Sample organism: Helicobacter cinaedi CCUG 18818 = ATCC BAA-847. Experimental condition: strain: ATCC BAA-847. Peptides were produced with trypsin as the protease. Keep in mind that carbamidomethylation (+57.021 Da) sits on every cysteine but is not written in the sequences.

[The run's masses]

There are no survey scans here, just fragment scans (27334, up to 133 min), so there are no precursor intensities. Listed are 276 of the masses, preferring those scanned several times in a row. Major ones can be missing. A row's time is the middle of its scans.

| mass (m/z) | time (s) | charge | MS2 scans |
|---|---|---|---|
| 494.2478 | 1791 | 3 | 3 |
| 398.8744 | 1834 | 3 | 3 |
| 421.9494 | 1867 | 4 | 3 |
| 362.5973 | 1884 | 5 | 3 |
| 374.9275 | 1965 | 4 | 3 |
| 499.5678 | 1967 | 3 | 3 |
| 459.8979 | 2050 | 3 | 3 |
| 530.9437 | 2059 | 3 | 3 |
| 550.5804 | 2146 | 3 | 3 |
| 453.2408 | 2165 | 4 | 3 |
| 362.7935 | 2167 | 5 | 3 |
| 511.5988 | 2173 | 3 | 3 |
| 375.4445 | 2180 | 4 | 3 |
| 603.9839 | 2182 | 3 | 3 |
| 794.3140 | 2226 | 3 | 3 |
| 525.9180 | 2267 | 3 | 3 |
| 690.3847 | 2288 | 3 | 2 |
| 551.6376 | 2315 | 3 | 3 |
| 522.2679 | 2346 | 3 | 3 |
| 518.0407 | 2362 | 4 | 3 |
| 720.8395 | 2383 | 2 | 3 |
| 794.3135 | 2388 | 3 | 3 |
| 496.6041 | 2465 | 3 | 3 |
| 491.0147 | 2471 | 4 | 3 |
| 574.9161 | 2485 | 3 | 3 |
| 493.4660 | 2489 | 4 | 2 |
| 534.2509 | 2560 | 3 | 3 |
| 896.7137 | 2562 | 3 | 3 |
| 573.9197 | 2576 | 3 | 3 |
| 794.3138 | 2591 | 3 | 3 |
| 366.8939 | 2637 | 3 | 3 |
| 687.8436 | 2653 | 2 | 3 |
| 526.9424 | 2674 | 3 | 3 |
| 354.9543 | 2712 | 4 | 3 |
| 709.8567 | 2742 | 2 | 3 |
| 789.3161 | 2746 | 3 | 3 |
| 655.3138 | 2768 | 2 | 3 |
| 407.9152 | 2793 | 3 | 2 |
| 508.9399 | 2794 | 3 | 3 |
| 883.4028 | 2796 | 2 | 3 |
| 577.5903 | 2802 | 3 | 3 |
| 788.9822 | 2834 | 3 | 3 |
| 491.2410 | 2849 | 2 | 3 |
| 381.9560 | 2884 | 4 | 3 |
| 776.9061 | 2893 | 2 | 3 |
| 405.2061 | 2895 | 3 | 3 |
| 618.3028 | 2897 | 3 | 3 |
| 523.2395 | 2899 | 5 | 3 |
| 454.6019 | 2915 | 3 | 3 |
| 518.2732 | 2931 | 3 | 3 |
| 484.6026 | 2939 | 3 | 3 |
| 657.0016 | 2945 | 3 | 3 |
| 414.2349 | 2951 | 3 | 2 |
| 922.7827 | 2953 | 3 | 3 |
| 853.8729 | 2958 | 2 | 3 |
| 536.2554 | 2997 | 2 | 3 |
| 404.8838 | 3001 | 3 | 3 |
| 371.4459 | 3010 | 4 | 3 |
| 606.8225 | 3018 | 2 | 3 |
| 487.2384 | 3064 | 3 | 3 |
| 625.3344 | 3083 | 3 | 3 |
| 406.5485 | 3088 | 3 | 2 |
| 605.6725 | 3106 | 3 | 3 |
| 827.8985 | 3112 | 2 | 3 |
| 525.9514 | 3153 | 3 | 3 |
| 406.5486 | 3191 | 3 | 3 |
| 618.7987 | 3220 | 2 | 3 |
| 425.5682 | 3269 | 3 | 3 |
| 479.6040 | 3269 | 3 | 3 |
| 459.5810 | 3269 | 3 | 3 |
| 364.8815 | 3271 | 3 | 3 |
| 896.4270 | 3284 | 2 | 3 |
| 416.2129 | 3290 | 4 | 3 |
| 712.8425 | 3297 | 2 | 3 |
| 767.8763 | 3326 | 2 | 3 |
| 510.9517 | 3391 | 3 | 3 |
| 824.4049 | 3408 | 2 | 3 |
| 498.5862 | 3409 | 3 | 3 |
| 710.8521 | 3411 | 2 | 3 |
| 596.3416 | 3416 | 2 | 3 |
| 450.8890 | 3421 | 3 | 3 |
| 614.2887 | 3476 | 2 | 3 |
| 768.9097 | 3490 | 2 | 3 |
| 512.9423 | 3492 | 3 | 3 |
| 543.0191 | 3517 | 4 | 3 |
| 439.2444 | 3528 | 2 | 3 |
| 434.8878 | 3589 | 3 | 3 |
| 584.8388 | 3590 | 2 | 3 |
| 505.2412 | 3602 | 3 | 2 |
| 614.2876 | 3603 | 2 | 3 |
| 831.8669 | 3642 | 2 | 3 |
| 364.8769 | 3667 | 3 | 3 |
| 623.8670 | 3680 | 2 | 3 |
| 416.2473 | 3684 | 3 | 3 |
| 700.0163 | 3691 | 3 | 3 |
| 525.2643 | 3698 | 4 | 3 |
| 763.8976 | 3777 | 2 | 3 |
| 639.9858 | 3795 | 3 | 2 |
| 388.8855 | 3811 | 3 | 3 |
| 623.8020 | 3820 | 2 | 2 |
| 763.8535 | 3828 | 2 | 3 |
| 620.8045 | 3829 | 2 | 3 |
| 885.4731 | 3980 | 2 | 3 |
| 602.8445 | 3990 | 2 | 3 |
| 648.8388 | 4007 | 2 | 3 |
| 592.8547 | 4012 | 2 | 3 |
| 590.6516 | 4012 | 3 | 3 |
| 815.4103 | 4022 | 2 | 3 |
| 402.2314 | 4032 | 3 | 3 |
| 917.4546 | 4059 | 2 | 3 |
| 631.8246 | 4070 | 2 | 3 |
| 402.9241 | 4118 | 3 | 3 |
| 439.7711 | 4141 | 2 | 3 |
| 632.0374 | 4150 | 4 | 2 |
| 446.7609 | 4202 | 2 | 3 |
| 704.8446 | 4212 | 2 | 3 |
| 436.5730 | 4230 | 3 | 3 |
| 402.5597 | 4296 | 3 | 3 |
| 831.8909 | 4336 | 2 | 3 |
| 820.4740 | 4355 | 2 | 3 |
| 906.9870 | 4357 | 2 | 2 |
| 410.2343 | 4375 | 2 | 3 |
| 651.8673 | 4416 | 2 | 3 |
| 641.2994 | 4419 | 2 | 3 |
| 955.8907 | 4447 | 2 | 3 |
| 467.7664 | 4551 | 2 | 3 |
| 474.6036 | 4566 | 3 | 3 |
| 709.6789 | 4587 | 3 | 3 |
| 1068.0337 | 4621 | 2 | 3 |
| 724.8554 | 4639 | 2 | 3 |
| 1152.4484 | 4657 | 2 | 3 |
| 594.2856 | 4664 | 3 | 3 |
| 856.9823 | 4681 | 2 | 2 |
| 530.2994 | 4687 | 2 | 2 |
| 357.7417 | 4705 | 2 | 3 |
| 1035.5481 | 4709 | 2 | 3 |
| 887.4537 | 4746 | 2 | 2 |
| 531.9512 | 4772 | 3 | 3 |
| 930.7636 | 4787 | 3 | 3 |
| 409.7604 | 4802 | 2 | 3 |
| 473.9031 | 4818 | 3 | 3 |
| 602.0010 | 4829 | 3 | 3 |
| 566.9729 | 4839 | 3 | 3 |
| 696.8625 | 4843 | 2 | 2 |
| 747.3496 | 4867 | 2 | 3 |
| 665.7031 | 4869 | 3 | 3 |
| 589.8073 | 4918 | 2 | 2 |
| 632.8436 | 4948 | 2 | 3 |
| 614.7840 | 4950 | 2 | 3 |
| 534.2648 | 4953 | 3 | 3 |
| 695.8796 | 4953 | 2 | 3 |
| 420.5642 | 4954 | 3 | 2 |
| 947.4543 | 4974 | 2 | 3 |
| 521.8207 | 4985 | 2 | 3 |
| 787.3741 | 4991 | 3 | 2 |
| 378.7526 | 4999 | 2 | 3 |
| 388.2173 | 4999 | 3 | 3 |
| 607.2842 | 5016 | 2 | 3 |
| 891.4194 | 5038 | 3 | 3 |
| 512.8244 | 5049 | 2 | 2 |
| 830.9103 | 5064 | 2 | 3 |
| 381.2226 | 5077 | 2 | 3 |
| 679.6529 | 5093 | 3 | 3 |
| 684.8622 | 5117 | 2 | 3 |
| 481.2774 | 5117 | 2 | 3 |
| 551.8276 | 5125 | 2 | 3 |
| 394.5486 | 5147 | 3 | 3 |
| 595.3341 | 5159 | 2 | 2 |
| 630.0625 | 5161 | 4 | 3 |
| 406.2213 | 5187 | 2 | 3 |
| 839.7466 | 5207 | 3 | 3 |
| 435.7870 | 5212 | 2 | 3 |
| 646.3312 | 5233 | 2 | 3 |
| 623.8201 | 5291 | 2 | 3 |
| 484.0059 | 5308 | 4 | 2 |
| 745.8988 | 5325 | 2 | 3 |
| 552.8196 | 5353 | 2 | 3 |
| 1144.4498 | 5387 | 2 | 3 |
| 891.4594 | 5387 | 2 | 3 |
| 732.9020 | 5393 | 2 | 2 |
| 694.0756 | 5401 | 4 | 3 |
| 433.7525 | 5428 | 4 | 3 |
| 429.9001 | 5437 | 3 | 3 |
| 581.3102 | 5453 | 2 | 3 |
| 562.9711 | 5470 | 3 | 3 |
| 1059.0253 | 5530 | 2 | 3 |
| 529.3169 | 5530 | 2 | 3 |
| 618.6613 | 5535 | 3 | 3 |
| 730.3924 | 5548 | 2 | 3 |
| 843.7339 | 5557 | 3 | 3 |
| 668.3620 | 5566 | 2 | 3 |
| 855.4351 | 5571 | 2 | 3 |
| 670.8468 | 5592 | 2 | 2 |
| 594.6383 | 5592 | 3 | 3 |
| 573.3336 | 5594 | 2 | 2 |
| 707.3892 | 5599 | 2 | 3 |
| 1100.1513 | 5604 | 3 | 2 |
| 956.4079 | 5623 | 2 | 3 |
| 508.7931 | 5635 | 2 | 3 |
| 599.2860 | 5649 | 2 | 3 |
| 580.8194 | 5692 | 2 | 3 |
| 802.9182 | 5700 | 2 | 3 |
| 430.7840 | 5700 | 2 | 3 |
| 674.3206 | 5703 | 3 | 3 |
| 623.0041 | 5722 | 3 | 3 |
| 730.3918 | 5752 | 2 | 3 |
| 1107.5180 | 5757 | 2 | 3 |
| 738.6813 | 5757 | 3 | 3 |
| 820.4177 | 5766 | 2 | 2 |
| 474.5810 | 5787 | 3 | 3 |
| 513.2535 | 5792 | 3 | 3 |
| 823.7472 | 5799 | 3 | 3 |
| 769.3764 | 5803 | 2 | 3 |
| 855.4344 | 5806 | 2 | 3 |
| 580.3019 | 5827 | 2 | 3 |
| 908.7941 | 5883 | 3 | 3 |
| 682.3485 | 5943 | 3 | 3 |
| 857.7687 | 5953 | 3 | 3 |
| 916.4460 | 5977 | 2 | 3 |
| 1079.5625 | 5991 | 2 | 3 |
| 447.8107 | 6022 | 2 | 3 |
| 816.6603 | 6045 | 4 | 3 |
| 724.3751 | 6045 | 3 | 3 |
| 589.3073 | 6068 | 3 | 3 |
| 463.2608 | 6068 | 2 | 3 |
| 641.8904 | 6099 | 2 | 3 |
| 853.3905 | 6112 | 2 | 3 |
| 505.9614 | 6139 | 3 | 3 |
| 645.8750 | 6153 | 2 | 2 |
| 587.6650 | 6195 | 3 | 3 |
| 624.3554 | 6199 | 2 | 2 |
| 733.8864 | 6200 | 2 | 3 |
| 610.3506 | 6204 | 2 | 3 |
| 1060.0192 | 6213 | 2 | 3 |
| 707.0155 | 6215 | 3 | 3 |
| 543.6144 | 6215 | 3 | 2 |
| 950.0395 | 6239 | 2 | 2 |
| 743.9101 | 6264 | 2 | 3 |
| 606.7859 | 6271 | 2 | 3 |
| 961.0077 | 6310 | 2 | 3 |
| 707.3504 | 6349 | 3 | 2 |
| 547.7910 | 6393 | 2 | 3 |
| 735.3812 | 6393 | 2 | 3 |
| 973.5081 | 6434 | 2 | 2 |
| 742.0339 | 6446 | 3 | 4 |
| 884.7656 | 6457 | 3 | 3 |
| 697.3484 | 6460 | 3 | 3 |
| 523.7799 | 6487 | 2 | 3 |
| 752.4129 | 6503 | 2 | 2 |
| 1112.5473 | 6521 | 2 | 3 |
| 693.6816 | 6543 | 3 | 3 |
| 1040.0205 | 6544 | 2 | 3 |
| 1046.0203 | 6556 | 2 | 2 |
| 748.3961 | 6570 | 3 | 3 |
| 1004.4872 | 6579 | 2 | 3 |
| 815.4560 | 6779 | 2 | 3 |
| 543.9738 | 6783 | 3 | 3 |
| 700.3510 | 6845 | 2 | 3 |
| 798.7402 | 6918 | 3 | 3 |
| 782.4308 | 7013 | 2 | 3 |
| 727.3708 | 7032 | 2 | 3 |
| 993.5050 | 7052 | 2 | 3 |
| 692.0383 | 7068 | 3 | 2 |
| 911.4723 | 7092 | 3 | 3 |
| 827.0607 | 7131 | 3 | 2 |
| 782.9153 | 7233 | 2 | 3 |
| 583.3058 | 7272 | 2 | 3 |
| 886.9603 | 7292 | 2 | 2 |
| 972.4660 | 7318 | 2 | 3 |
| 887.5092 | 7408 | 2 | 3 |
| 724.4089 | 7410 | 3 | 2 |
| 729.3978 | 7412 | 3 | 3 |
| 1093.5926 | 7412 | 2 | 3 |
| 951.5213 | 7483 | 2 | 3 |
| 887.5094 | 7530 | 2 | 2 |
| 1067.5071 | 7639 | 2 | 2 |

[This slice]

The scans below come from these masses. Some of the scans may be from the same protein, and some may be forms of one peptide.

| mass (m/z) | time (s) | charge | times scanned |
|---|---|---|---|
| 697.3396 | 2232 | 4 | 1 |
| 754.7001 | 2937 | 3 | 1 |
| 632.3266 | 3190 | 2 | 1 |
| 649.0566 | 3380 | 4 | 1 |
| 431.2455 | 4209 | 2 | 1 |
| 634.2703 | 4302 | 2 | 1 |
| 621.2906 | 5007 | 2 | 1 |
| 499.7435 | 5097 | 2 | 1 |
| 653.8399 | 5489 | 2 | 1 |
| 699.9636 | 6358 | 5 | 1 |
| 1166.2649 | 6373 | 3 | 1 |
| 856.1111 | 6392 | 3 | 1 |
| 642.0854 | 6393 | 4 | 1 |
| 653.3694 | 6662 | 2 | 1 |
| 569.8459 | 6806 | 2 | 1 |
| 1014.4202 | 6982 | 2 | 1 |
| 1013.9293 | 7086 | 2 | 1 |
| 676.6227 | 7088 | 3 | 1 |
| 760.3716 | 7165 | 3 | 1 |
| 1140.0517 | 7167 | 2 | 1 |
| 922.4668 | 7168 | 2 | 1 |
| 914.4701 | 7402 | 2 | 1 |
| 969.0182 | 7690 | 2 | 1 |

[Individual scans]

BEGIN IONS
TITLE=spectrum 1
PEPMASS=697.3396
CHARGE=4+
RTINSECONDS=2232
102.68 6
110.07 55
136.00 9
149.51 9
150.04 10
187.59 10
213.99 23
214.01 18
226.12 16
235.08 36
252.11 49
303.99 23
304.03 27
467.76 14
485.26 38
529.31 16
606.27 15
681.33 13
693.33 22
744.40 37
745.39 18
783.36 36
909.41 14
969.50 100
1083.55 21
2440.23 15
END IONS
Fragment ions:
  529.31 y5
  744.40 y7 +SQ
  969.50 y9 +PQ
  485.26 y9^2
  1083.55 y10 +N
  252.11 b2 +NH
  783.36 b15^2
  681.33 b19^3
  235.08 b2-NH3
  226.12 int. PQ
  110.07 imm. H
Proposed sequence: NHSGKDSHSNTLSISHNPQSQGISPR isolated at M+1 - 50% / NHSGKDSHSN(deam)TLSISHNPQSQGISPR - 5%
The extra dalton could be deamidation or an isotope peak.
From: Uncharacterized protein (HCBAA847_1248, A0AAI8MMY6), if the peptide is right

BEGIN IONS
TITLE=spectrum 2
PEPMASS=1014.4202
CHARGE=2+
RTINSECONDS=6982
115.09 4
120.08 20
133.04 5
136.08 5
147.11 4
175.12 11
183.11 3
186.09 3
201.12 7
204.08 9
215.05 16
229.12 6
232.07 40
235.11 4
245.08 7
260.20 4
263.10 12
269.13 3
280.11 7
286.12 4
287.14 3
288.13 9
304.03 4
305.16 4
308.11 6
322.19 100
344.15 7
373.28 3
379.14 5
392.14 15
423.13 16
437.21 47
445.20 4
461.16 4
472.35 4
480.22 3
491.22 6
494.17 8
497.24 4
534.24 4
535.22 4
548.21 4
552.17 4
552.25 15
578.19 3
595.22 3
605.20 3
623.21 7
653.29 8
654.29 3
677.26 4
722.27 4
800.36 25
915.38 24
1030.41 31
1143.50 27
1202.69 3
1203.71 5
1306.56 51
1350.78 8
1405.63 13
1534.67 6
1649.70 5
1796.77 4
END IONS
Fragment ions:
  175.12 y1 +R
  322.19 y2 +F
  437.21 y3 +D
  653.29 y5 +TN(deam)
  800.36 y6 +F
  915.38 y7 +D
  1030.41 y8 +D
  1143.50 y9 +I
  1306.56 y10 +Y
  1405.63 y11 +V
  1534.67 y12 +E
  1649.70 y13 +D
  1796.77 y14 +F
  232.07 b2 +AC
  379.14 b3 +F
  494.17 b4 +D
  623.21 b5 +E
  305.16 y2-NH3
  535.22 y4-NH3
  605.20 b5-H2O
  204.08 a2
  595.22 a5
  201.12 int. EV-CO
  229.12 int. EV
  235.11 int. FD-CO
  245.08 int. DE
  263.10 int. FD
  280.11 int. CF-CO
  308.11 int. CF
  344.15 int. DEV
  392.14 int. FDE
  423.13 int. CFD
  491.22 int. FDEV
  552.17 int. CFDE
  120.08 imm. F
  133.04 imm. C(cam)
  136.08 imm. Y
Proposed sequence: ACFDEVYIDDFTN(deam)DFR - 99%
From: Amidophosphoribosyltransferase (purF, A0AAI8MPA0)

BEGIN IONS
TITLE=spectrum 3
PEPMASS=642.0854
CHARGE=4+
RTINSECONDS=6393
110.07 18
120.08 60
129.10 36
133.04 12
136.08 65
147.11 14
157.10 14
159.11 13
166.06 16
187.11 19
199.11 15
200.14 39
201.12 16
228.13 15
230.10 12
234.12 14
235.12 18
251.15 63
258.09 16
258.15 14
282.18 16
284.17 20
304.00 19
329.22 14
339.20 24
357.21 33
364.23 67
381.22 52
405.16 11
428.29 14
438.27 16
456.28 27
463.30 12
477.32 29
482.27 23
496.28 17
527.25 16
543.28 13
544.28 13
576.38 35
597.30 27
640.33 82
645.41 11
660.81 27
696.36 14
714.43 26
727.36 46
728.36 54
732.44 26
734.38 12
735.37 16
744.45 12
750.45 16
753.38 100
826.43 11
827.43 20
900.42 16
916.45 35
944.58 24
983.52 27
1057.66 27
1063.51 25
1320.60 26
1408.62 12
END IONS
Fragment ions:
  147.11 y1 +K
  284.17 y2 +H
  381.22 y3 +P
  482.27 y4 +T
  597.30 y5 +D
  696.36 y6 +V
  753.38 y7 +G
  916.45 y8 +Y
  1063.51 y9 +F
  1320.60 y11 +PC
  660.81 y11^2
  251.15 b2 +IH
  364.23 b3 +L
  477.32 b4 +L
  576.38 b5 +V
  750.45 b7 +SS
  129.10 y1-H2O
  735.37 y7-H2O
  645.41 b6-H2O
  732.44 b7-H2O
  157.10 int. GV
  159.11 int. VS-CO
  187.11 int. VS
  199.11 int. PT
  201.12 int. IS
  230.10 int. PC-CO
  235.12 int. PH
  258.09 int. PC
  405.16 int. PCF
  463.30 int. HLLV
  496.28 int. PPTIS
  110.07 imm. H
  120.08 imm. F
  133.04 imm. C(cam)
  136.08 imm. Y
Proposed sequence: IHLLVSSPPTISPCFYGVDTPHK - 99%
From: Amidophosphoribosyltransferase (purF, A0AAI8MPA0)

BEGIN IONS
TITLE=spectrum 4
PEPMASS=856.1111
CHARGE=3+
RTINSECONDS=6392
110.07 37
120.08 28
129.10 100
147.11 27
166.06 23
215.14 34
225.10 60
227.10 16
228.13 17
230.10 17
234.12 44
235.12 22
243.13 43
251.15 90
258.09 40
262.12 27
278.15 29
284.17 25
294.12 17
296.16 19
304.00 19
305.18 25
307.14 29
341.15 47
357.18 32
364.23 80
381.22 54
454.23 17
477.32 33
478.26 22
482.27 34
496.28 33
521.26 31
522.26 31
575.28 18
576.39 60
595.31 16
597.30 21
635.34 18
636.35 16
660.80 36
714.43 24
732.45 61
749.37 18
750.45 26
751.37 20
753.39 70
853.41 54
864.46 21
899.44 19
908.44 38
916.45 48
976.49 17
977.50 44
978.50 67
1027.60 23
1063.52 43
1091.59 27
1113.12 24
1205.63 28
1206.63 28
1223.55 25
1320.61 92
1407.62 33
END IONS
Fragment ions:
  147.11 y1 +K
  284.17 y2 +H
  381.22 y3 +P
  482.27 y4 +T
  597.30 y5 +D
  753.39 y7 +GV
  916.45 y8 +Y
  1063.52 y9 +F
  1223.55 y10 +C
  1320.61 y11 +P
  660.80 y11^2
  1407.62 y12 +S
  908.44 y16^2
  251.15 b2 +IH
  364.23 b3 +L
  477.32 b4 +L
  576.39 b5 +V
  750.45 b7 +SS
  129.10 y1-H2O
  899.44 y16-H2O^2
  732.45 b7-H2O
  1027.60 b10-H2O
  215.14 int. TI
  230.10 int. PC-CO
  235.12 int. PH
  258.09 int. PC
  278.15 int. PPT-H2O
  296.16 int. PPT
  110.07 imm. H
  120.08 imm. F
Proposed sequence: IHLLVSSPPTISPCFYGVDTPHK isolated at M+1 - 99%
From: Amidophosphoribosyltransferase (purF, A0AAI8MPA0)

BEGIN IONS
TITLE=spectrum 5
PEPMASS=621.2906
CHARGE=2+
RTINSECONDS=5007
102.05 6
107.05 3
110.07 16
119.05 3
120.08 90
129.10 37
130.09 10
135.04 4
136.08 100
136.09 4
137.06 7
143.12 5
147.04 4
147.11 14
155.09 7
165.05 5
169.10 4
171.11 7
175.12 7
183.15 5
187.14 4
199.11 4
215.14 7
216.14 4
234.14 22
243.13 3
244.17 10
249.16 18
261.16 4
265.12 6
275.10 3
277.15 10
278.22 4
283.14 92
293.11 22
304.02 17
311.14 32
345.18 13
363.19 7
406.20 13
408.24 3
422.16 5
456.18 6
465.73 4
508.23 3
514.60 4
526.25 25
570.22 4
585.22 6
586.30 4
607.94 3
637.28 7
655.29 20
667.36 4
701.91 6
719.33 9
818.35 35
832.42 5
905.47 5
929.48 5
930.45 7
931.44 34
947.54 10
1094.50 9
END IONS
Fragment ions:
  147.11 y1 +K
  234.14 y2 +S
  363.19 y3 +E
  526.25 y4 +Y
  655.29 y5 +E
  818.35 y6 +Y
  931.44 y7 +L
  1094.50 y8 +Y
  311.14 b2 +FY
  129.10 y1-H2O
  130.09 y1-NH3
  216.14 y2-H2O
  345.18 y3-H2O
  637.28 y5-H2O
  283.14 a2
  249.16 int. YL-CO
  265.12 int. YE-CO
  277.15 int. YL
  293.11 int. YE
  406.20 int. LYE
  422.16 int. EYE
  456.18 int. YEY
  102.05 imm. E
  120.08 imm. F
  136.08 imm. Y
Proposed sequence: FYLYEYESK - 99%
From: Inositol monophosphatase family protein (suhB, A0AAI8MPM8)

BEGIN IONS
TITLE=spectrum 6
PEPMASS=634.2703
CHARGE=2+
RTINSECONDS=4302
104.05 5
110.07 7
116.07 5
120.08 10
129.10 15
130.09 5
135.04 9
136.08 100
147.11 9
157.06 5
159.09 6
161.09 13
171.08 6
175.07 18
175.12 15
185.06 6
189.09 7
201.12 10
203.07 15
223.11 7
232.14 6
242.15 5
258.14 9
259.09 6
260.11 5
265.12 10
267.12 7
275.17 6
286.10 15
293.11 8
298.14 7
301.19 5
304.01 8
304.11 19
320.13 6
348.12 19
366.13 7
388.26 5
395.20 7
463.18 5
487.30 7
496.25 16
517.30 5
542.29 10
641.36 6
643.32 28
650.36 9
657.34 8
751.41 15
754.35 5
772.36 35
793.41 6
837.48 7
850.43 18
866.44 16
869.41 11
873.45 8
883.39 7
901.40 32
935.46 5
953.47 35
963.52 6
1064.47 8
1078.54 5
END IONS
Fragment ions:
  175.12 y1 +R
  232.14 y2 +G
  395.20 y3 +Y
  496.25 y4 +T
  643.32 y5 +F
  772.36 y6 +E
  901.40 y7 +E
  1064.47 y8 +Y
  203.07 b2 +DS
  366.13 b3 +Y
  754.35 y6-H2O
  883.39 y7-H2O
  185.06 b2-H2O
  348.12 b3-H2O
  175.07 a2
  259.09 int. EE
  265.12 int. TY
  293.11 int. YE
  120.08 imm. F
  136.08 imm. Y
Proposed sequence: DSYEEFTYGR isolated at M+1 - 99%
From: Uncharacterized protein (HCBAA847_1248, A0AAI8MMY6)

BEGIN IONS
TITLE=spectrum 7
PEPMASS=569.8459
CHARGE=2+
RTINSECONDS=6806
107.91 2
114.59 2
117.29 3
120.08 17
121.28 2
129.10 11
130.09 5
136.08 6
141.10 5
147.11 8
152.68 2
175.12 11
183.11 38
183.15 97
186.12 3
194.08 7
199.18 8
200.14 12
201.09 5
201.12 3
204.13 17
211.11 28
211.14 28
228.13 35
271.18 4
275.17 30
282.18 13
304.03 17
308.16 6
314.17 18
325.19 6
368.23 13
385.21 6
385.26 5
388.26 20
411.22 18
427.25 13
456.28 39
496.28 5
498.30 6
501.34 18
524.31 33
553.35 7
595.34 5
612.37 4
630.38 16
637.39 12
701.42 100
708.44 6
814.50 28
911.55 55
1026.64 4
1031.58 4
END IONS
Fragment ions:
  147.11 y1 +K
  204.13 y2 +G
  275.17 y3 +A
  388.26 y4 +I
  501.34 y5 +L
  630.38 y6 +E
  701.42 y7 +A
  814.50 y8 +I
  911.55 y9 +P
  456.28 y9^2
  228.13 b2 +LN
  325.19 b3 +P
  129.10 y1-H2O
  130.09 y1-NH3
  186.12 y2-H2O
  612.37 y6-H2O
  211.11 b2-NH3
  308.16 b3-NH3
  200.14 a2
  183.15 int. PI-CO
  201.09 int. AE
  211.14 int. PI
  282.18 int. PIA
  314.17 int. IAE
  411.22 int. PIAE
  427.25 int. IAEL
  524.31 int. PIAEL
  637.39 int. PIAELI
Proposed sequence: LNPIAELIAGK - 99%
From: Amidophosphoribosyltransferase (purF, A0AAI8MPA0)

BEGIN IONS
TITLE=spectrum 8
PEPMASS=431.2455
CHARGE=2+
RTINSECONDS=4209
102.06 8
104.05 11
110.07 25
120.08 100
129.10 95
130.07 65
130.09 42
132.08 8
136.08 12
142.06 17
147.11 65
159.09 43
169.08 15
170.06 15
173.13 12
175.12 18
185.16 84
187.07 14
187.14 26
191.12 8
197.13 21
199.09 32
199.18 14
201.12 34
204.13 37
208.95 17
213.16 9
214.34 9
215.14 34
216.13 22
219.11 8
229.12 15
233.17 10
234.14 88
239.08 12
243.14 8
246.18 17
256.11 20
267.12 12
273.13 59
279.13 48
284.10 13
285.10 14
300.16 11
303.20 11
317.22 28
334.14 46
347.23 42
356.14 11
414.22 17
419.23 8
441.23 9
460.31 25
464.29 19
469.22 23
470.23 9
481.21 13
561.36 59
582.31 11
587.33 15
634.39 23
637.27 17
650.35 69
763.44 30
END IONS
Fragment ions:
  147.11 y1 +K
  234.14 y2 +S
  347.23 y3 +I
  460.31 y4 +L
  561.36 y5 +T
  129.10 y1-H2O
  130.09 y1-NH3
  216.13 y2-H2O
  284.10 b2-NH3
  273.13 a2
  159.09 imm. W
Proposed sequence: NWTLISK - 99%
From: Inositol monophosphatase family protein (suhB, A0AAI8MPM8)

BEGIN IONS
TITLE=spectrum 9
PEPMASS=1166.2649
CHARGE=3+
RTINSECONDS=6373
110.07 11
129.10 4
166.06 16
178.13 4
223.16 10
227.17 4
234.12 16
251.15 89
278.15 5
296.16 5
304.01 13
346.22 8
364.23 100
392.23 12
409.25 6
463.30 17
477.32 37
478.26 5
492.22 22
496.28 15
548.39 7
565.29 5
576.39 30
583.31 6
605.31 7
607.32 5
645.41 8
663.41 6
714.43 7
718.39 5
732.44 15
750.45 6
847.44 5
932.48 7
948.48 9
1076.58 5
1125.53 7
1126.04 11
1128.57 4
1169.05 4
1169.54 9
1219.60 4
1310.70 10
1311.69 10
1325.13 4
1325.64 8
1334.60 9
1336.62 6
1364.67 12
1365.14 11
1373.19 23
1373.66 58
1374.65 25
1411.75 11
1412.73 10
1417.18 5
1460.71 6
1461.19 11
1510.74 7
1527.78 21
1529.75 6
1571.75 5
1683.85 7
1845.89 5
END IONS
Fragment ions:
  492.22 y4
  605.31 y5 +I
  718.39 y6 +L
  847.44 y7 +E
  948.48 y8 +T
  1076.58 y9 +K
  607.32 y10^2 +H
  1310.70 y11 +P
  1411.75 y12 +T
  1845.89 y16
  1125.53 y19^2 +PCF
  1169.05 y20^2 +S
  251.15 b2 +IH
  364.23 b3 +L
  477.32 b4 +L
  576.39 b5 +V
  663.41 b6 +S
  750.45 b7 +S
  129.10 y1-H2O
  1364.67 y24-NH3^2
  346.22 b3-H2O
  645.41 b6-H2O
  732.44 b7-H2O
  223.16 a2
  548.39 a5
  227.17 int. LL
  278.15 int. PPT-H2O
  296.16 int. PPT
  409.25 int. PPTI
  463.30 int. HLLV
  496.28 int. PPTIS
  110.07 imm. H
  1126.04 y19^2 13C
  1169.54 y20^2 13C
Proposed sequence: IHLLVSSPPTISPCFYGVDTPHKTELICANK isolated at M+2 - 99%
From: Amidophosphoribosyltransferase (purF, A0AAI8MPA0)

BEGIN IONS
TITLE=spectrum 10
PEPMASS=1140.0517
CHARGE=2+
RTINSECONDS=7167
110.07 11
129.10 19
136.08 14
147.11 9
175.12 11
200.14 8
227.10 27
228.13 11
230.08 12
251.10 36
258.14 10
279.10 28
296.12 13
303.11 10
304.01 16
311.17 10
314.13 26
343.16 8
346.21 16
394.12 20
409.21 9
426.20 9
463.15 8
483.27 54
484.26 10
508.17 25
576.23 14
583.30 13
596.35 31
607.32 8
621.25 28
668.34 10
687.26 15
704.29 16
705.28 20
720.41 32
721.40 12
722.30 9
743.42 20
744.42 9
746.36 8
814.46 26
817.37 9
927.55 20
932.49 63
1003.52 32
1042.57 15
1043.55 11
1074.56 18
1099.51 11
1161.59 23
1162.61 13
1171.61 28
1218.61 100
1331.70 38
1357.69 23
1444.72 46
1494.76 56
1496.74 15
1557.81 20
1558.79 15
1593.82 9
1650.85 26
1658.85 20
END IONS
Fragment ions:
  147.11 y1 +K
  346.21 y3 +AQ
  483.27 y4 +H
  596.35 y5 +L
  743.42 y6 +F
  814.46 y7 +A
  927.55 y8 +I
  1042.57 y9 +D
  1171.61 y10 +E
  1357.69 y11 +W
  1444.72 y12 +S
  1557.81 y13 +L
  1658.85 y14 +T
  279.10 b2 +DY
  394.12 b3 +D
  508.17 b4 +N
  621.25 b5 +L
  722.30 b6 +T
  129.10 y1-H2O
  258.14 y2-NH3
  704.29 b6-H2O
  705.28 b6-NH3
  817.37 b7-H2O
  251.10 a2
  200.14 int. NL-CO
  228.13 int. NL
  230.08 int. DN
  343.16 int. DNL
  110.07 imm. H
  136.08 imm. Y
Proposed sequence: DYDNLTLSWEDIAFLHAQK - 99%
From: Polysaccharide deacetylase (HCBAA847_0640, A0AAI8MMY9)
Apparently also in the isolation window: TTPESLGVYLGSAAPDLSTMIR, charge 2, m/z 1140.08; its peaks: y1 175.12, y5 607.32, y6 720.41, y8 932.49, y9 1003.52, y10 1074.56, y11 1161.59, y12 1218.61, y13 1331.70, y14 1494.76, y16 1650.85

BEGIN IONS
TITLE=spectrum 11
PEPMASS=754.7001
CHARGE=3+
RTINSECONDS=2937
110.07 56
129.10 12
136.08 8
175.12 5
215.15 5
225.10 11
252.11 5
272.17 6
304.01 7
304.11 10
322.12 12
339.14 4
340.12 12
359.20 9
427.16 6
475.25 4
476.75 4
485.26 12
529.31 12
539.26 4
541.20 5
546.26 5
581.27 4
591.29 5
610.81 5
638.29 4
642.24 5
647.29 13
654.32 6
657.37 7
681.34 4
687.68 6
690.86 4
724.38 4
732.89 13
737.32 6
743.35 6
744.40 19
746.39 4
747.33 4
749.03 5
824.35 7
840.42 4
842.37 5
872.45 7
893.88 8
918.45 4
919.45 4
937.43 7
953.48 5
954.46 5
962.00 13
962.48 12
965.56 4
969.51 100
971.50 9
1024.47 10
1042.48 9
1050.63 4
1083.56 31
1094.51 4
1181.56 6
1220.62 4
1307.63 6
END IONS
Fragment ions:
  175.12 y1 +R
  272.17 y2 +P
  359.20 y3 +S
  529.31 y5 +GI
  657.37 y6 +Q
  744.40 y7 +S
  872.45 y8 +Q
  969.51 y9 +P
  485.26 y9^2
  1083.56 y10 +N
  1220.62 y11 +H
  610.81 y11^2
  1307.63 y12 +S
  654.32 y12^2
  918.45 y17^2
  962.00 y18^2 +S
  340.12 b3 +DSH
  427.16 b4 +S
  541.20 b5 +N
  642.24 b6 +T
  842.37 b8 +LS
  1042.48 b10 +IS
  647.29 b12^2 +HN
  476.75 y9-NH3^2
  953.48 y18-NH3^2
  322.12 b3-H2O
  737.32 b7-H2O
  824.35 b8-H2O
  937.43 b9-H2O
  1024.47 b10-H2O
  581.27 b11-H2O^2
  638.29 b12-H2O^2
  749.03 precursor-NH3^3
  225.10 int. SH
  252.11 int. HN
  339.14 int. HSN
  110.07 imm. H
Proposed sequence: DSHSNTLSISHNPQSQGISPR - 99%
From: Uncharacterized protein (HCBAA847_1248, A0AAI8MMY6)

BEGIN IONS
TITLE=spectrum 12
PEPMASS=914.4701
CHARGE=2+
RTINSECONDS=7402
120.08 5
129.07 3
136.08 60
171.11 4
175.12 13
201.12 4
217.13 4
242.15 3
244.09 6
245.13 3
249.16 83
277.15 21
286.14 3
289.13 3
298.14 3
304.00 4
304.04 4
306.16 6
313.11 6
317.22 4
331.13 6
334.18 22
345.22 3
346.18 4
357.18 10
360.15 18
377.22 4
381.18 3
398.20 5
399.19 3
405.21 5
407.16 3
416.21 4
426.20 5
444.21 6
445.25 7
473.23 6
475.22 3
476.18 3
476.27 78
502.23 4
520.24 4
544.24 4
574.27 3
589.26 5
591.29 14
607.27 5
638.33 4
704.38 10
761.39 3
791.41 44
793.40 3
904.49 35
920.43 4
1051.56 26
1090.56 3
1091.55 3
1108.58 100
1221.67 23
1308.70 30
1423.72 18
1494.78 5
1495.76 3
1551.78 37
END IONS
Fragment ions:
  175.12 y1 +R
  306.16 y2 +M
  476.27 y4 +GL
  591.29 y5 +D
  704.38 y6 +I
  791.41 y7 +S
  904.49 y8 +L
  1051.56 y9 +F
  1108.58 y10 +G
  1221.67 y11 +L
  1308.70 y12 +S
  1423.72 y13 +D
  1551.78 y15 +GA
  277.15 b2 +YI
  334.18 b3 +G
  405.21 b4 +A
  520.24 b5 +D
  607.27 b6 +S
  289.13 y2-NH3
  574.27 y5-NH3
  1090.56 y10-H2O
  1091.55 y10-NH3
  502.23 b5-H2O
  589.26 b6-H2O
  249.16 a2
  377.22 a4
  129.07 int. GA
  171.11 int. IG
  201.12 int. SL
  242.15 int. IGA
  244.09 int. GAD
  286.14 int. IDG
  331.13 int. GADS
  357.18 int. IGAD
  120.08 imm. F
  136.08 imm. Y
Proposed sequence: YIGADSLGFLSIDGLMR - 99%
From: Amidophosphoribosyltransferase (purF, A0AAI8MPA0)

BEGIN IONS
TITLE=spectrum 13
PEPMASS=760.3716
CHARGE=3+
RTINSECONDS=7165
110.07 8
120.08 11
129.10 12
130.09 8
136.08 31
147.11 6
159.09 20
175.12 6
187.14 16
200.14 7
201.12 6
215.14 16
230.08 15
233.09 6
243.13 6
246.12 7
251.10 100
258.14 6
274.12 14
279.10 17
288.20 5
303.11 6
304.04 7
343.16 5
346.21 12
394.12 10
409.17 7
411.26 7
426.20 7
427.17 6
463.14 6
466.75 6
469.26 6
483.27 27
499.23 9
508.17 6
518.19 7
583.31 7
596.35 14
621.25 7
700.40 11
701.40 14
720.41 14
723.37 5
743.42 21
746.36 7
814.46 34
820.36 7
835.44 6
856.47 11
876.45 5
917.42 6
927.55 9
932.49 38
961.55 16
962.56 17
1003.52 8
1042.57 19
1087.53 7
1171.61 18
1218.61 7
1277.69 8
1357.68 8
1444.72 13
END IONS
Same neutral mass as scan 10, at another charge and at about the same time. Recurring here: scan 10's y5, y6, y7, y8, y9, y10, y11 and y12.
Fragment ions:
  147.11 y1 +K
  346.21 y3 +AQ
  483.27 y4 +H
  596.35 y5 +L
  743.42 y6 +F
  814.46 y7 +A
  927.55 y8 +I
  1042.57 y9 +D
  1171.61 y10 +E
  1357.68 y11 +W
  1444.72 y12 +S
  279.10 b2 +DY
  394.12 b3 +D
  508.17 b4 +N
  621.25 b5 +L
  129.10 y1-H2O
  130.09 y1-NH3
  258.14 y2-NH3
  251.10 a2
  187.14 int. LT-CO
  201.12 int. LS
  215.14 int. LT
  230.08 int. DN
  246.12 int. SW-CO
  274.12 int. SW
  343.16 int. DNL
  469.26 int. AFLH
  518.19 int. SWED
  110.07 imm. H
  120.08 imm. F
  136.08 imm. Y
  159.09 imm. W
Proposed sequence: DYDNLTLSWEDIAFLHAQK - 99%
From: Polysaccharide deacetylase (HCBAA847_0640, A0AAI8MMY9)
Apparently also in the isolation window: TTPESLGVYLGSAAPDLSTMIR, charge 3, m/z 760.39; its peaks: y2 288.20, y6 720.41, y7 835.44, y8 932.49, y9 1003.52, y12 1218.61

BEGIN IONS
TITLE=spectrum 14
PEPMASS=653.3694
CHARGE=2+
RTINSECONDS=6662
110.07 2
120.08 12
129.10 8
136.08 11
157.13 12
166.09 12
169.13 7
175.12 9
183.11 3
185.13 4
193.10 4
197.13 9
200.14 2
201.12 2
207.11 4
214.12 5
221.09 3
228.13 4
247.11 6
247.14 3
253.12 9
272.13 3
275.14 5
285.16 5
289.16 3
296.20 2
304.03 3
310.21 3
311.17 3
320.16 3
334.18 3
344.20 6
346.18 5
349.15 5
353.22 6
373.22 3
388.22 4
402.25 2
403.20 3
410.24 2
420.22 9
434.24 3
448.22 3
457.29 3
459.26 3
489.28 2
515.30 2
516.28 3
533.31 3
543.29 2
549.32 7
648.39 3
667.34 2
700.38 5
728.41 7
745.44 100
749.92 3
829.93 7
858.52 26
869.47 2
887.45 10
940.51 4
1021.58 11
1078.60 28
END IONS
Fragment ions:
  175.12 y1 +R
  289.16 y2 +N
  402.25 y3 +I
  549.32 y4 +F
  648.39 y5 +V
  745.44 y6 +P
  373.22 y6^2
  858.52 y7 +L
  1021.58 y8 +Y
  1078.60 y9 +G
  228.13 b3 +AGV
  285.16 b4 +G
  448.22 b5 +Y
  272.13 y2-NH3
  728.41 y6-NH3
  543.29 b6-H2O
  200.14 a3
  420.22 a5
  169.13 int. PV-CO
  193.10 int. GY-CO
  197.13 int. PV
  214.12 int. GVG
  221.09 int. GY
  247.14 int. VF
  310.21 int. LPV
  320.16 int. VGY
  334.18 int. GYL
  344.20 int. PVF
  120.08 imm. F
  136.08 imm. Y
Proposed sequence: AGVGYLPVFINR - 99%
From: Uncharacterized protein (HCBAA847_1248, A0AAI8MMY6)

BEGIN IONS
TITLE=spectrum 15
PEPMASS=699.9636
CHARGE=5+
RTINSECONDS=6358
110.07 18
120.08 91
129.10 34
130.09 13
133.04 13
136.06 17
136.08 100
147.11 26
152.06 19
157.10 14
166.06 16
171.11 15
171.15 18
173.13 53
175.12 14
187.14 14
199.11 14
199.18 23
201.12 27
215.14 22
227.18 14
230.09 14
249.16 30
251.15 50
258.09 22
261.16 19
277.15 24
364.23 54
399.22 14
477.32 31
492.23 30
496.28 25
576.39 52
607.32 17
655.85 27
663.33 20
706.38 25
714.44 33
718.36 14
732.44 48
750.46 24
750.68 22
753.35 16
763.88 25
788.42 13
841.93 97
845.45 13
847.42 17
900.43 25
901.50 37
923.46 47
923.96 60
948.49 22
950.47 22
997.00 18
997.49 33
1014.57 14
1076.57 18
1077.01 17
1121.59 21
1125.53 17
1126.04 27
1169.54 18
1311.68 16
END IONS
Fragment ions:
  147.11 y1 +K
  261.16 y2 +N
  492.23 y4 +CA
  847.42 y7 +ELI
  948.49 y8 +T
  1076.57 y9 +K
  607.32 y10^2 +H
  655.85 y11^2 +P
  706.38 y12^2 +T
  763.88 y13^2 +D
  841.93 y15^2 +GV
  923.46 y16^2 +Y
  997.00 y17^2 +F
  1077.01 y18^2 +C
  1125.53 y19^2 +P
  750.68 y19^3
  251.15 b2 +IH
  364.23 b3 +L
  477.32 b4 +L
  576.39 b5 +V
  750.46 b7 +SS
  129.10 y1-H2O
  130.09 y1-NH3
  732.44 b7-H2O
  157.10 int. GV
  171.11 int. PT-CO
  173.13 int. IS-CO
  187.14 int. TI-CO
  199.11 int. PT
  199.18 int. LL-CO
  201.12 int. IS
  215.14 int. TI
  227.18 int. LL
  230.09 int. PC-CO
  258.09 int. PC
  399.22 int. PTIS
  496.28 int. PPTIS
  110.07 imm. H
  120.08 imm. F
  133.04 imm. C(cam)
  136.08 imm. Y
  923.96 y16^2 13C
  997.49 y17^2 13C
  1126.04 y19^2 13C
Proposed sequence: IHLLVSSPPTISPCFYGVDTPHKTELICANK isolated at M+1 - 99%
From: Amidophosphoribosyltransferase (purF, A0AAI8MPA0)

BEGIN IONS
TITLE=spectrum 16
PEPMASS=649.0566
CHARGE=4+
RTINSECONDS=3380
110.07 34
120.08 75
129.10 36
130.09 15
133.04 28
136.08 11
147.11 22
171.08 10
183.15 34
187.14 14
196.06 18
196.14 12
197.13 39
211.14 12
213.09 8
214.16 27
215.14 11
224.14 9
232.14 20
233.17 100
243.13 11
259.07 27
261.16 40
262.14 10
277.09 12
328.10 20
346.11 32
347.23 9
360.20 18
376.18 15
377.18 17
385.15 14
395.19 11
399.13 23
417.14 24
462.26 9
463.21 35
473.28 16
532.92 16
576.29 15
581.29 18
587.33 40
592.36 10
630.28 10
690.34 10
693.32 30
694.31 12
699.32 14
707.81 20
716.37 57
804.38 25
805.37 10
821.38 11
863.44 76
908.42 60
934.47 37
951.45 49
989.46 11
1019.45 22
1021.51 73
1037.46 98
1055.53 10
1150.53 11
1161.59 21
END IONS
Fragment ions:
  147.11 y1 +K
  262.14 y2 +D
  376.18 y3 +N
  463.21 y4 +S
  576.29 y5 +L
  690.34 y6 +N
  804.38 y7 +N
  951.45 y8 +F
  1161.59 y10 +PI
  581.29 y10^2
  989.46 y17^2
  129.10 y1-H2O
  130.09 y1-NH3
  224.14 b2-H2O
  385.15 b3-NH3
  707.81 b12-H2O^2
  214.16 a2
  110.07 imm. H
  120.08 imm. F
  133.04 imm. C(cam)
Proposed sequence: QLCTIGCHTHSHPIFNNLSNDK - 90%
From: Polysaccharide deacetylase (HCBAA847_0640, A0AAI8MMY9)
Apparently also in the isolation window: FLESQCADSIK, charge 2, m/z 649.31; its peaks: b2 261.16, y3 347.23, y4 462.26, y6 693.32, y7 821.38, y8 908.42, y9 1037.46, y10 1150.53

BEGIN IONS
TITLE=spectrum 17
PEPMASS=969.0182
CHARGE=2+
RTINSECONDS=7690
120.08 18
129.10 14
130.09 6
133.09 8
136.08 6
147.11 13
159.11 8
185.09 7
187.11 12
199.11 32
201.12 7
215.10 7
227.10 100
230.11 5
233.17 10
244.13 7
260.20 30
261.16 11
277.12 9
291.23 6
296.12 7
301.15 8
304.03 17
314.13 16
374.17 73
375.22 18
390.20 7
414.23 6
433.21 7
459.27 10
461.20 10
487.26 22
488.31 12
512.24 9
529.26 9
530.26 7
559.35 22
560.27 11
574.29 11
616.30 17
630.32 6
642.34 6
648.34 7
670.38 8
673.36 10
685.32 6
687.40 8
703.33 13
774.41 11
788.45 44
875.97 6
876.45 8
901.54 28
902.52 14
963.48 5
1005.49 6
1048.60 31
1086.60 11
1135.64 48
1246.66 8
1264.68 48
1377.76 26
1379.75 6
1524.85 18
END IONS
Fragment ions:
  147.11 y1 +K
  260.20 y2 +L
  375.22 y3 +D
  488.31 y4 +L
  559.35 y5 +A
  687.40 y6 +Q
  788.45 y7 +T
  901.54 y8 +I
  1048.60 y9 +F
  1135.64 y10 +S
  1264.68 y11 +E
  1377.76 y12 +L
  1524.85 y13 +F
  875.97 y15^2 +PE
  187.11 b2 +VS
  560.27 b5 +PEF
  673.36 b6 +L
  129.10 y1-H2O
  130.09 y1-NH3
  670.38 y6-NH3
  1246.66 y11-H2O
  159.11 a2
  185.09 int. SP
  199.11 int. PE-CO
  227.10 int. PE
  230.11 int. TQ
  233.17 int. FL-CO
  261.16 int. FL
  277.12 int. EF
  296.12 int. SPE-H2O
  301.15 int. TQA
  314.13 int. SPE
  374.17 int. PEF
  390.20 int. EFL
  414.23 int. ITQA
  461.20 int. SPEF
  487.26 int. PEFL
  616.30 int. PEFLE
  703.33 int. PEFLES
  120.08 imm. F
Proposed sequence: VSPEFLESFITQALDLK - 99%
From: Polysaccharide deacetylase (HCBAA847_0640, A0AAI8MMY9)

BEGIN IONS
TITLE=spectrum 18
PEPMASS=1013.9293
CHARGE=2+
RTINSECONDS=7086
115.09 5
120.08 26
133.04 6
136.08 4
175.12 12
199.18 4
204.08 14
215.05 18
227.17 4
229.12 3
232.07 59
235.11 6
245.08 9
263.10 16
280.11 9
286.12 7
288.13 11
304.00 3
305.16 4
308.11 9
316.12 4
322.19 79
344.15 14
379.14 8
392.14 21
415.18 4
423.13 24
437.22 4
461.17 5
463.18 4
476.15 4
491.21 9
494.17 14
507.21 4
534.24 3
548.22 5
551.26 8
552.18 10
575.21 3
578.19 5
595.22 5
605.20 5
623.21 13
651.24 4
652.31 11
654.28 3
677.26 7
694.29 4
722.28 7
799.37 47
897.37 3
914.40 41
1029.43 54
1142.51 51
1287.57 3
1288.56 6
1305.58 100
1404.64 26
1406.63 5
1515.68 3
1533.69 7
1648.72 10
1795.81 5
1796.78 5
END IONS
Compared with scan 2, the neutral mass is about 0.98 Da lighter. The peaks in common include scan 2's b2, b3, b4, b5, y1, y2 and y3. Moved by the same mass: that scan's y5 to 652.31, y6 to 799.37, y7 to 914.40, y8 to 1029.43, y9 to 1142.51.
Fragment ions:
  175.12 y1 +R
  322.19 y2 +F
  437.22 y3 +D
  551.26 y4 +N
  652.31 y5 +T
  799.37 y6 +F
  914.40 y7 +D
  1029.43 y8 +D
  1142.51 y9 +I
  1305.58 y10 +Y
  1404.64 y11 +V
  1533.69 y12 +E
  1648.72 y13 +D
  232.07 b2 +AC
  379.14 b3 +F
  494.17 b4 +D
  623.21 b5 +E
  722.28 b6 +V
  305.16 y2-NH3
  897.37 y7-NH3
  1287.57 y10-H2O
  1288.56 y10-NH3
  1515.68 y12-H2O
  605.20 b5-H2O
  204.08 a2
  595.22 a5
  694.29 a6
  229.12 int. EV
  235.11 int. FD-CO
  245.08 int. DE
  263.10 int. FD
  280.11 int. CF-CO
  308.11 int. CF
  344.15 int. DEV
  392.14 int. FDE
  423.13 int. CFD
  491.21 int. FDEV
  507.21 int. DEVY
  552.18 int. CFDE
  120.08 imm. F
  133.04 imm. C(cam)
  136.08 imm. Y
Proposed sequence: ACFDEVYIDDFTNDFR - 99%
From: Amidophosphoribosyltransferase (purF, A0AAI8MPA0)

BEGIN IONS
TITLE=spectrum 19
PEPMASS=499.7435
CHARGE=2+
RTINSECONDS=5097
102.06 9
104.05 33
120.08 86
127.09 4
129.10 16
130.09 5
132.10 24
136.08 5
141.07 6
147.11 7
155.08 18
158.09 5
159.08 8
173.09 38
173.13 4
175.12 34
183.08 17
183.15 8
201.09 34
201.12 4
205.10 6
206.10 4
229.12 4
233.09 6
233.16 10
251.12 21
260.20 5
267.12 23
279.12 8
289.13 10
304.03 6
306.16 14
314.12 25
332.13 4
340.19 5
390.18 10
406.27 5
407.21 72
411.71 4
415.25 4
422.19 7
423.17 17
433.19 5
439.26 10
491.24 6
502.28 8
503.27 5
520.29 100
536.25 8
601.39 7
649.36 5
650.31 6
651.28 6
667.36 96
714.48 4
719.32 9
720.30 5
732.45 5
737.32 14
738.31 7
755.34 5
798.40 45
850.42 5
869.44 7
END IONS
Fragment ions:
  175.12 y1 +R
  306.16 y2 +M
  407.21 y3 +T
  520.29 y4 +L
  667.36 y5 +F
  798.40 y6 +M
  869.44 y7 +A
  201.09 b2 +EA
  332.13 b3 +M
  158.09 y1-NH3
  289.13 y2-NH3
  390.18 y3-NH3
  502.28 y4-H2O
  503.27 y4-NH3
  183.08 b2-H2O
  314.12 b3-H2O
  102.06 a1
  173.09 a2
  205.10 int. TM-CO
  233.09 int. TM
  251.12 int. MF-CO
  279.12 int. MF
  104.05 imm. M
  120.08 imm. F
Proposed sequence: EAMFLTMR - 99%
From: Polysaccharide deacetylase (HCBAA847_0640, A0AAI8MMY9)

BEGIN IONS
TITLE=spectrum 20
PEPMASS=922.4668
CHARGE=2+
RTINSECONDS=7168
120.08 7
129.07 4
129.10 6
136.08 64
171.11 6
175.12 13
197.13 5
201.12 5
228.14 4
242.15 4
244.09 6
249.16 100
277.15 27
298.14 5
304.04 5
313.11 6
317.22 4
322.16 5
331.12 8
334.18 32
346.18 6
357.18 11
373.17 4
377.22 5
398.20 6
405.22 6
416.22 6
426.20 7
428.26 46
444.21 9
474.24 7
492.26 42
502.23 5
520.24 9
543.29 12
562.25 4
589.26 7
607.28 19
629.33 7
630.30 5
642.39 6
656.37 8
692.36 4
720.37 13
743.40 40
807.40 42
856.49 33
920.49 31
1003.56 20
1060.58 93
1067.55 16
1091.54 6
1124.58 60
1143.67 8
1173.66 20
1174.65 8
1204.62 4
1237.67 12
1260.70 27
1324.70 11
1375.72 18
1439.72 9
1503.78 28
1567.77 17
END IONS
Relative to scan 12, this peptide measures about 15.99 Da heavier. Shared peaks include scan 12's b2, b3, b4, b5, b6 and y1. Moved by the same mass: that scan's y2 to 322.16, y4 to 492.26, y7 to 807.40, y8 to 920.49, y9 to 1067.55.
Fragment ions:
  175.12 y1 +R
  322.16 y2 +M(ox)
  492.26 y4 +GL
  807.40 y7 +SID
  920.49 y8 +L
  1067.55 y9 +F
  1324.70 y12 +SLG
  1439.72 y13 +D
  1567.77 y15 +GA
  277.15 b2 +YI
  334.18 b3 +G
  405.22 b4 +A
  520.24 b5 +D
  607.28 b6 +S
  720.37 b7 +L
  1124.58 b11
  1237.67 b12 +I
  428.26 y4-CH4SO
  543.29 y5-CH4SO
  656.37 y6-CH4SO
  743.40 y7-CH4SO
  856.49 y8-CH4SO
  1003.56 y9-CH4SO
  1060.58 y10-CH4SO
  1173.66 y11-CH4SO
  1260.70 y12-CH4SO
  1375.72 y13-CH4SO
  1503.78 y15-CH4SO
  502.23 b5-H2O
  589.26 b6-H2O
  249.16 a2
  377.22 a4
  692.36 a7
  129.07 int. GA
  171.11 int. IG
  201.12 int. SL
  242.15 int. IGA
  244.09 int. GAD
  331.12 int. GADS
  357.18 int. IGAD
  373.17 int. DSLG
  120.08 imm. F
  136.08 imm. Y
Proposed sequence: YIGADSLGFLSIDGLM(ox)R - 99%
From: Amidophosphoribosyltransferase (purF, A0AAI8MPA0)

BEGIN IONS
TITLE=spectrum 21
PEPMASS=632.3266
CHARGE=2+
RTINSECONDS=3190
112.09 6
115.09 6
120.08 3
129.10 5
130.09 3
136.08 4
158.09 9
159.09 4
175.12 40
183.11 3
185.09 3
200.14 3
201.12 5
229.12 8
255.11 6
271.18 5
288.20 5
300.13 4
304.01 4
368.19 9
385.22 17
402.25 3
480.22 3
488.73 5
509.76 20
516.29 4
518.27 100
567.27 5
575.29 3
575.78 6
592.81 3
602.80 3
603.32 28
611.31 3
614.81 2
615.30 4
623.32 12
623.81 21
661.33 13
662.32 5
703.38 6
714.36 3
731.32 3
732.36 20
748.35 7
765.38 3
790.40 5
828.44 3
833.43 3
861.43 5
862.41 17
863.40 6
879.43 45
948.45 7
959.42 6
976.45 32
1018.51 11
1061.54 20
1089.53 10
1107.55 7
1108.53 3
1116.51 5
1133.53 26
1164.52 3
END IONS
Fragment ions: none
Proposed sequence: not identified

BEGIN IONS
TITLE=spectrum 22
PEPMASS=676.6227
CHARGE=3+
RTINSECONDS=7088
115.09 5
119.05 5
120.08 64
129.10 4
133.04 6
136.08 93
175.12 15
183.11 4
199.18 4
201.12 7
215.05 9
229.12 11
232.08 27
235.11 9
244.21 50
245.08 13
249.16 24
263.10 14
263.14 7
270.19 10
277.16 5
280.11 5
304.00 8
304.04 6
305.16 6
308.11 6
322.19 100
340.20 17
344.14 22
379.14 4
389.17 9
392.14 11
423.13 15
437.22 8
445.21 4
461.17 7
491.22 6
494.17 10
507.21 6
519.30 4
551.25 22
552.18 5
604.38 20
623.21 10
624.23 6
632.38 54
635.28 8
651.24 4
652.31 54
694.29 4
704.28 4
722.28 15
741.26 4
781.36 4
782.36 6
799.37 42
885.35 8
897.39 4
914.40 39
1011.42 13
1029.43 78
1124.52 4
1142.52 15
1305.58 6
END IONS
Fragment ions:
  175.12 y1 +R
  322.19 y2 +F
  437.22 y3 +D
  551.25 y4 +N
  652.31 y5 +T
  799.37 y6 +F
  914.40 y7 +D
  1029.43 y8 +D
  1142.52 y9 +I
  1305.58 y10 +Y
  232.08 b2 +AC
  379.14 b3 +F
  494.17 b4 +D
  623.21 b5 +E
  722.28 b6 +V
  885.35 b7 +Y
  305.16 y2-NH3
  635.28 y5-NH3
  781.36 y6-H2O
  782.36 y6-NH3
  897.39 y7-NH3
  1011.42 y8-H2O
  1124.52 y9-H2O
  704.28 b6-H2O
  201.12 int. EV-CO
  229.12 int. EV
  235.11 int. FD-CO
  245.08 int. DE
  249.16 int. YI-CO
  263.10 int. FD
  263.14 int. VY
  277.16 int. YI
  280.11 int. CF-CO
  308.11 int. CF
  344.14 int. DEV
  423.13 int. CFD
  491.22 int. FDEV
  507.21 int. DEVY
  552.18 int. CFDE
  120.08 imm. F
  133.04 imm. C(cam)
  136.08 imm. Y
Proposed sequence: ACFDEVYIDDFTNDFR isolated at M+1 - 99%
From: Amidophosphoribosyltransferase (purF, A0AAI8MPA0)

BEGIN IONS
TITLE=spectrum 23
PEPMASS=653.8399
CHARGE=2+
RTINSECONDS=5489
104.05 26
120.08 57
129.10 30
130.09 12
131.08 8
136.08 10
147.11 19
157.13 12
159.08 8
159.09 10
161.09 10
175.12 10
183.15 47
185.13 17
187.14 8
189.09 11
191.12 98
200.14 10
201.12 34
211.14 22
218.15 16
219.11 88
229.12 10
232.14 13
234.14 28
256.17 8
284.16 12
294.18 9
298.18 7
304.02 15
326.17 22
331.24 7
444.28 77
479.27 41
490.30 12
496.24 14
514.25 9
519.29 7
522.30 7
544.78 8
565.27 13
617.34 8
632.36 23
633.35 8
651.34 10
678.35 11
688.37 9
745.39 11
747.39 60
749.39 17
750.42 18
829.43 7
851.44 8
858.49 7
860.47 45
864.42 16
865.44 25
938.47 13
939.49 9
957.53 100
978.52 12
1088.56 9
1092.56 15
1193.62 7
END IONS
Fragment ions:
  147.11 y1 +K
  234.14 y2 +S
  444.28 y4 +PI
  632.36 y6 +ST
  747.39 y7 +D
  860.47 y8 +L
  957.53 y9 +P
  479.27 y9^2
  1088.56 y10 +M
  544.78 y10^2
  219.11 b2 +AF
  129.10 y1-H2O
  130.09 y1-NH3
  191.12 a2
  161.09 int. ST-CO
  183.15 int. PL-CO
  189.09 int. ST
  201.12 int. IS
  211.14 int. PL
  229.12 int. LD
  298.18 int. PIS
  326.17 int. PLD
  514.25 int. PLDST
  104.05 imm. M
  120.08 imm. F
Proposed sequence: AFMPLDSTPISK - 99%
From: Inositol monophosphatase family protein (suhB, A0AAI8MPM8)
Apparently also in the isolation window: ITNLDVEYALR, charge 2, m/z 653.85; its peaks: y1 175.12, y4 522.30, y5 651.34, y6 750.42, y7 865.44, y9 1092.56, y10 1193.62

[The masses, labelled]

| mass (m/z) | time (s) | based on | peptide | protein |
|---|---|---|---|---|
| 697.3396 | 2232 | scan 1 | NHSGKDSHSNTLSISHNPQSQGISPR isolated at M+1 (uncertain) | Uncharacterized protein (A0AAI8MMY6), if the peptide is right |
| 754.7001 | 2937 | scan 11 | DSHSNTLSISHNPQSQGISPR | Uncharacterized protein (A0AAI8MMY6) |
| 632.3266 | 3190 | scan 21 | unknown | - |
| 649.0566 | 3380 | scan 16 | QLCTIGCHTHSHPIFNNLSNDK | Polysaccharide deacetylase (A0AAI8MMY9) |
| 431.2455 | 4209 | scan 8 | NWTLISK | suhB |
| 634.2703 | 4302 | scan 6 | DSYEEFTYGR isolated at M+1 | Uncharacterized protein (A0AAI8MMY6) |
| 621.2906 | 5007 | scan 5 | FYLYEYESK | suhB |
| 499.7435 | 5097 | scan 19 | EAMFLTMR | Polysaccharide deacetylase (A0AAI8MMY9) |
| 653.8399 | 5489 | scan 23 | AFMPLDSTPISK | suhB |
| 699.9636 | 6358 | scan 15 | IHLLVSSPPTISPCFYGVDTPHKTELICANK isolated at M+1 | purF |
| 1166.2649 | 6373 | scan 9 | IHLLVSSPPTISPCFYGVDTPHKTELICANK isolated at M+2 | purF |
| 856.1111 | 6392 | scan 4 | IHLLVSSPPTISPCFYGVDTPHK isolated at M+1 | purF |
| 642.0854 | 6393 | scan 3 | IHLLVSSPPTISPCFYGVDTPHK | purF |
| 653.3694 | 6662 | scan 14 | AGVGYLPVFINR | Uncharacterized protein (A0AAI8MMY6) |
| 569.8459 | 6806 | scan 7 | LNPIAELIAGK | purF |
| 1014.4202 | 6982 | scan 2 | ACFDEVYIDDFTN(deam)DFR | purF |
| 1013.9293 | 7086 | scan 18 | ACFDEVYIDDFTNDFR | purF |
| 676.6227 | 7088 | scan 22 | ACFDEVYIDDFTNDFR isolated at M+1 | purF |
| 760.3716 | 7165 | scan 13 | DYDNLTLSWEDIAFLHAQK | Polysaccharide deacetylase (A0AAI8MMY9) |
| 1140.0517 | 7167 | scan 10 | DYDNLTLSWEDIAFLHAQK | Polysaccharide deacetylase (A0AAI8MMY9) |
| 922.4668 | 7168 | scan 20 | YIGADSLGFLSIDGLM(ox)R | purF |
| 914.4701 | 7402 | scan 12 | YIGADSLGFLSIDGLMR | purF |
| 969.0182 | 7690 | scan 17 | VSPEFLESFITQALDLK | Polysaccharide deacetylase (A0AAI8MMY9) |

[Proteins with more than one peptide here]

- Scans 2, 3, 4, 7, 9, 12, 15, 18, 20 and 22: 5 peptides of Amidophosphoribosyltransferase (purF, A0AAI8MPA0). These scans cover residues 345-355, 385-415, 423-439 and 451-466 of its 478 residues.
- Scans 5, 8 and 23: 3 peptides of Inositol monophosphatase family protein (suhB, A0AAI8MPM8). These scans cover residues 131-139, 143-154 and 225-231 of its 248 residues.
- Scans 6, 11 and 14: 3 peptides of Uncharacterized protein (HCBAA847_1248, A0AAI8MMY6). These scans cover residues 42-62, 236-245 and 261-272 of its 318 residues. Scan 1 may belong here too.
- Scans 10, 13, 16, 17 and 19: 4 peptides of Polysaccharide deacetylase (HCBAA847_0640, A0AAI8MMY9). These scans cover residues 49-65, 160-167, 193-211 and 226-247 of its 340 residues.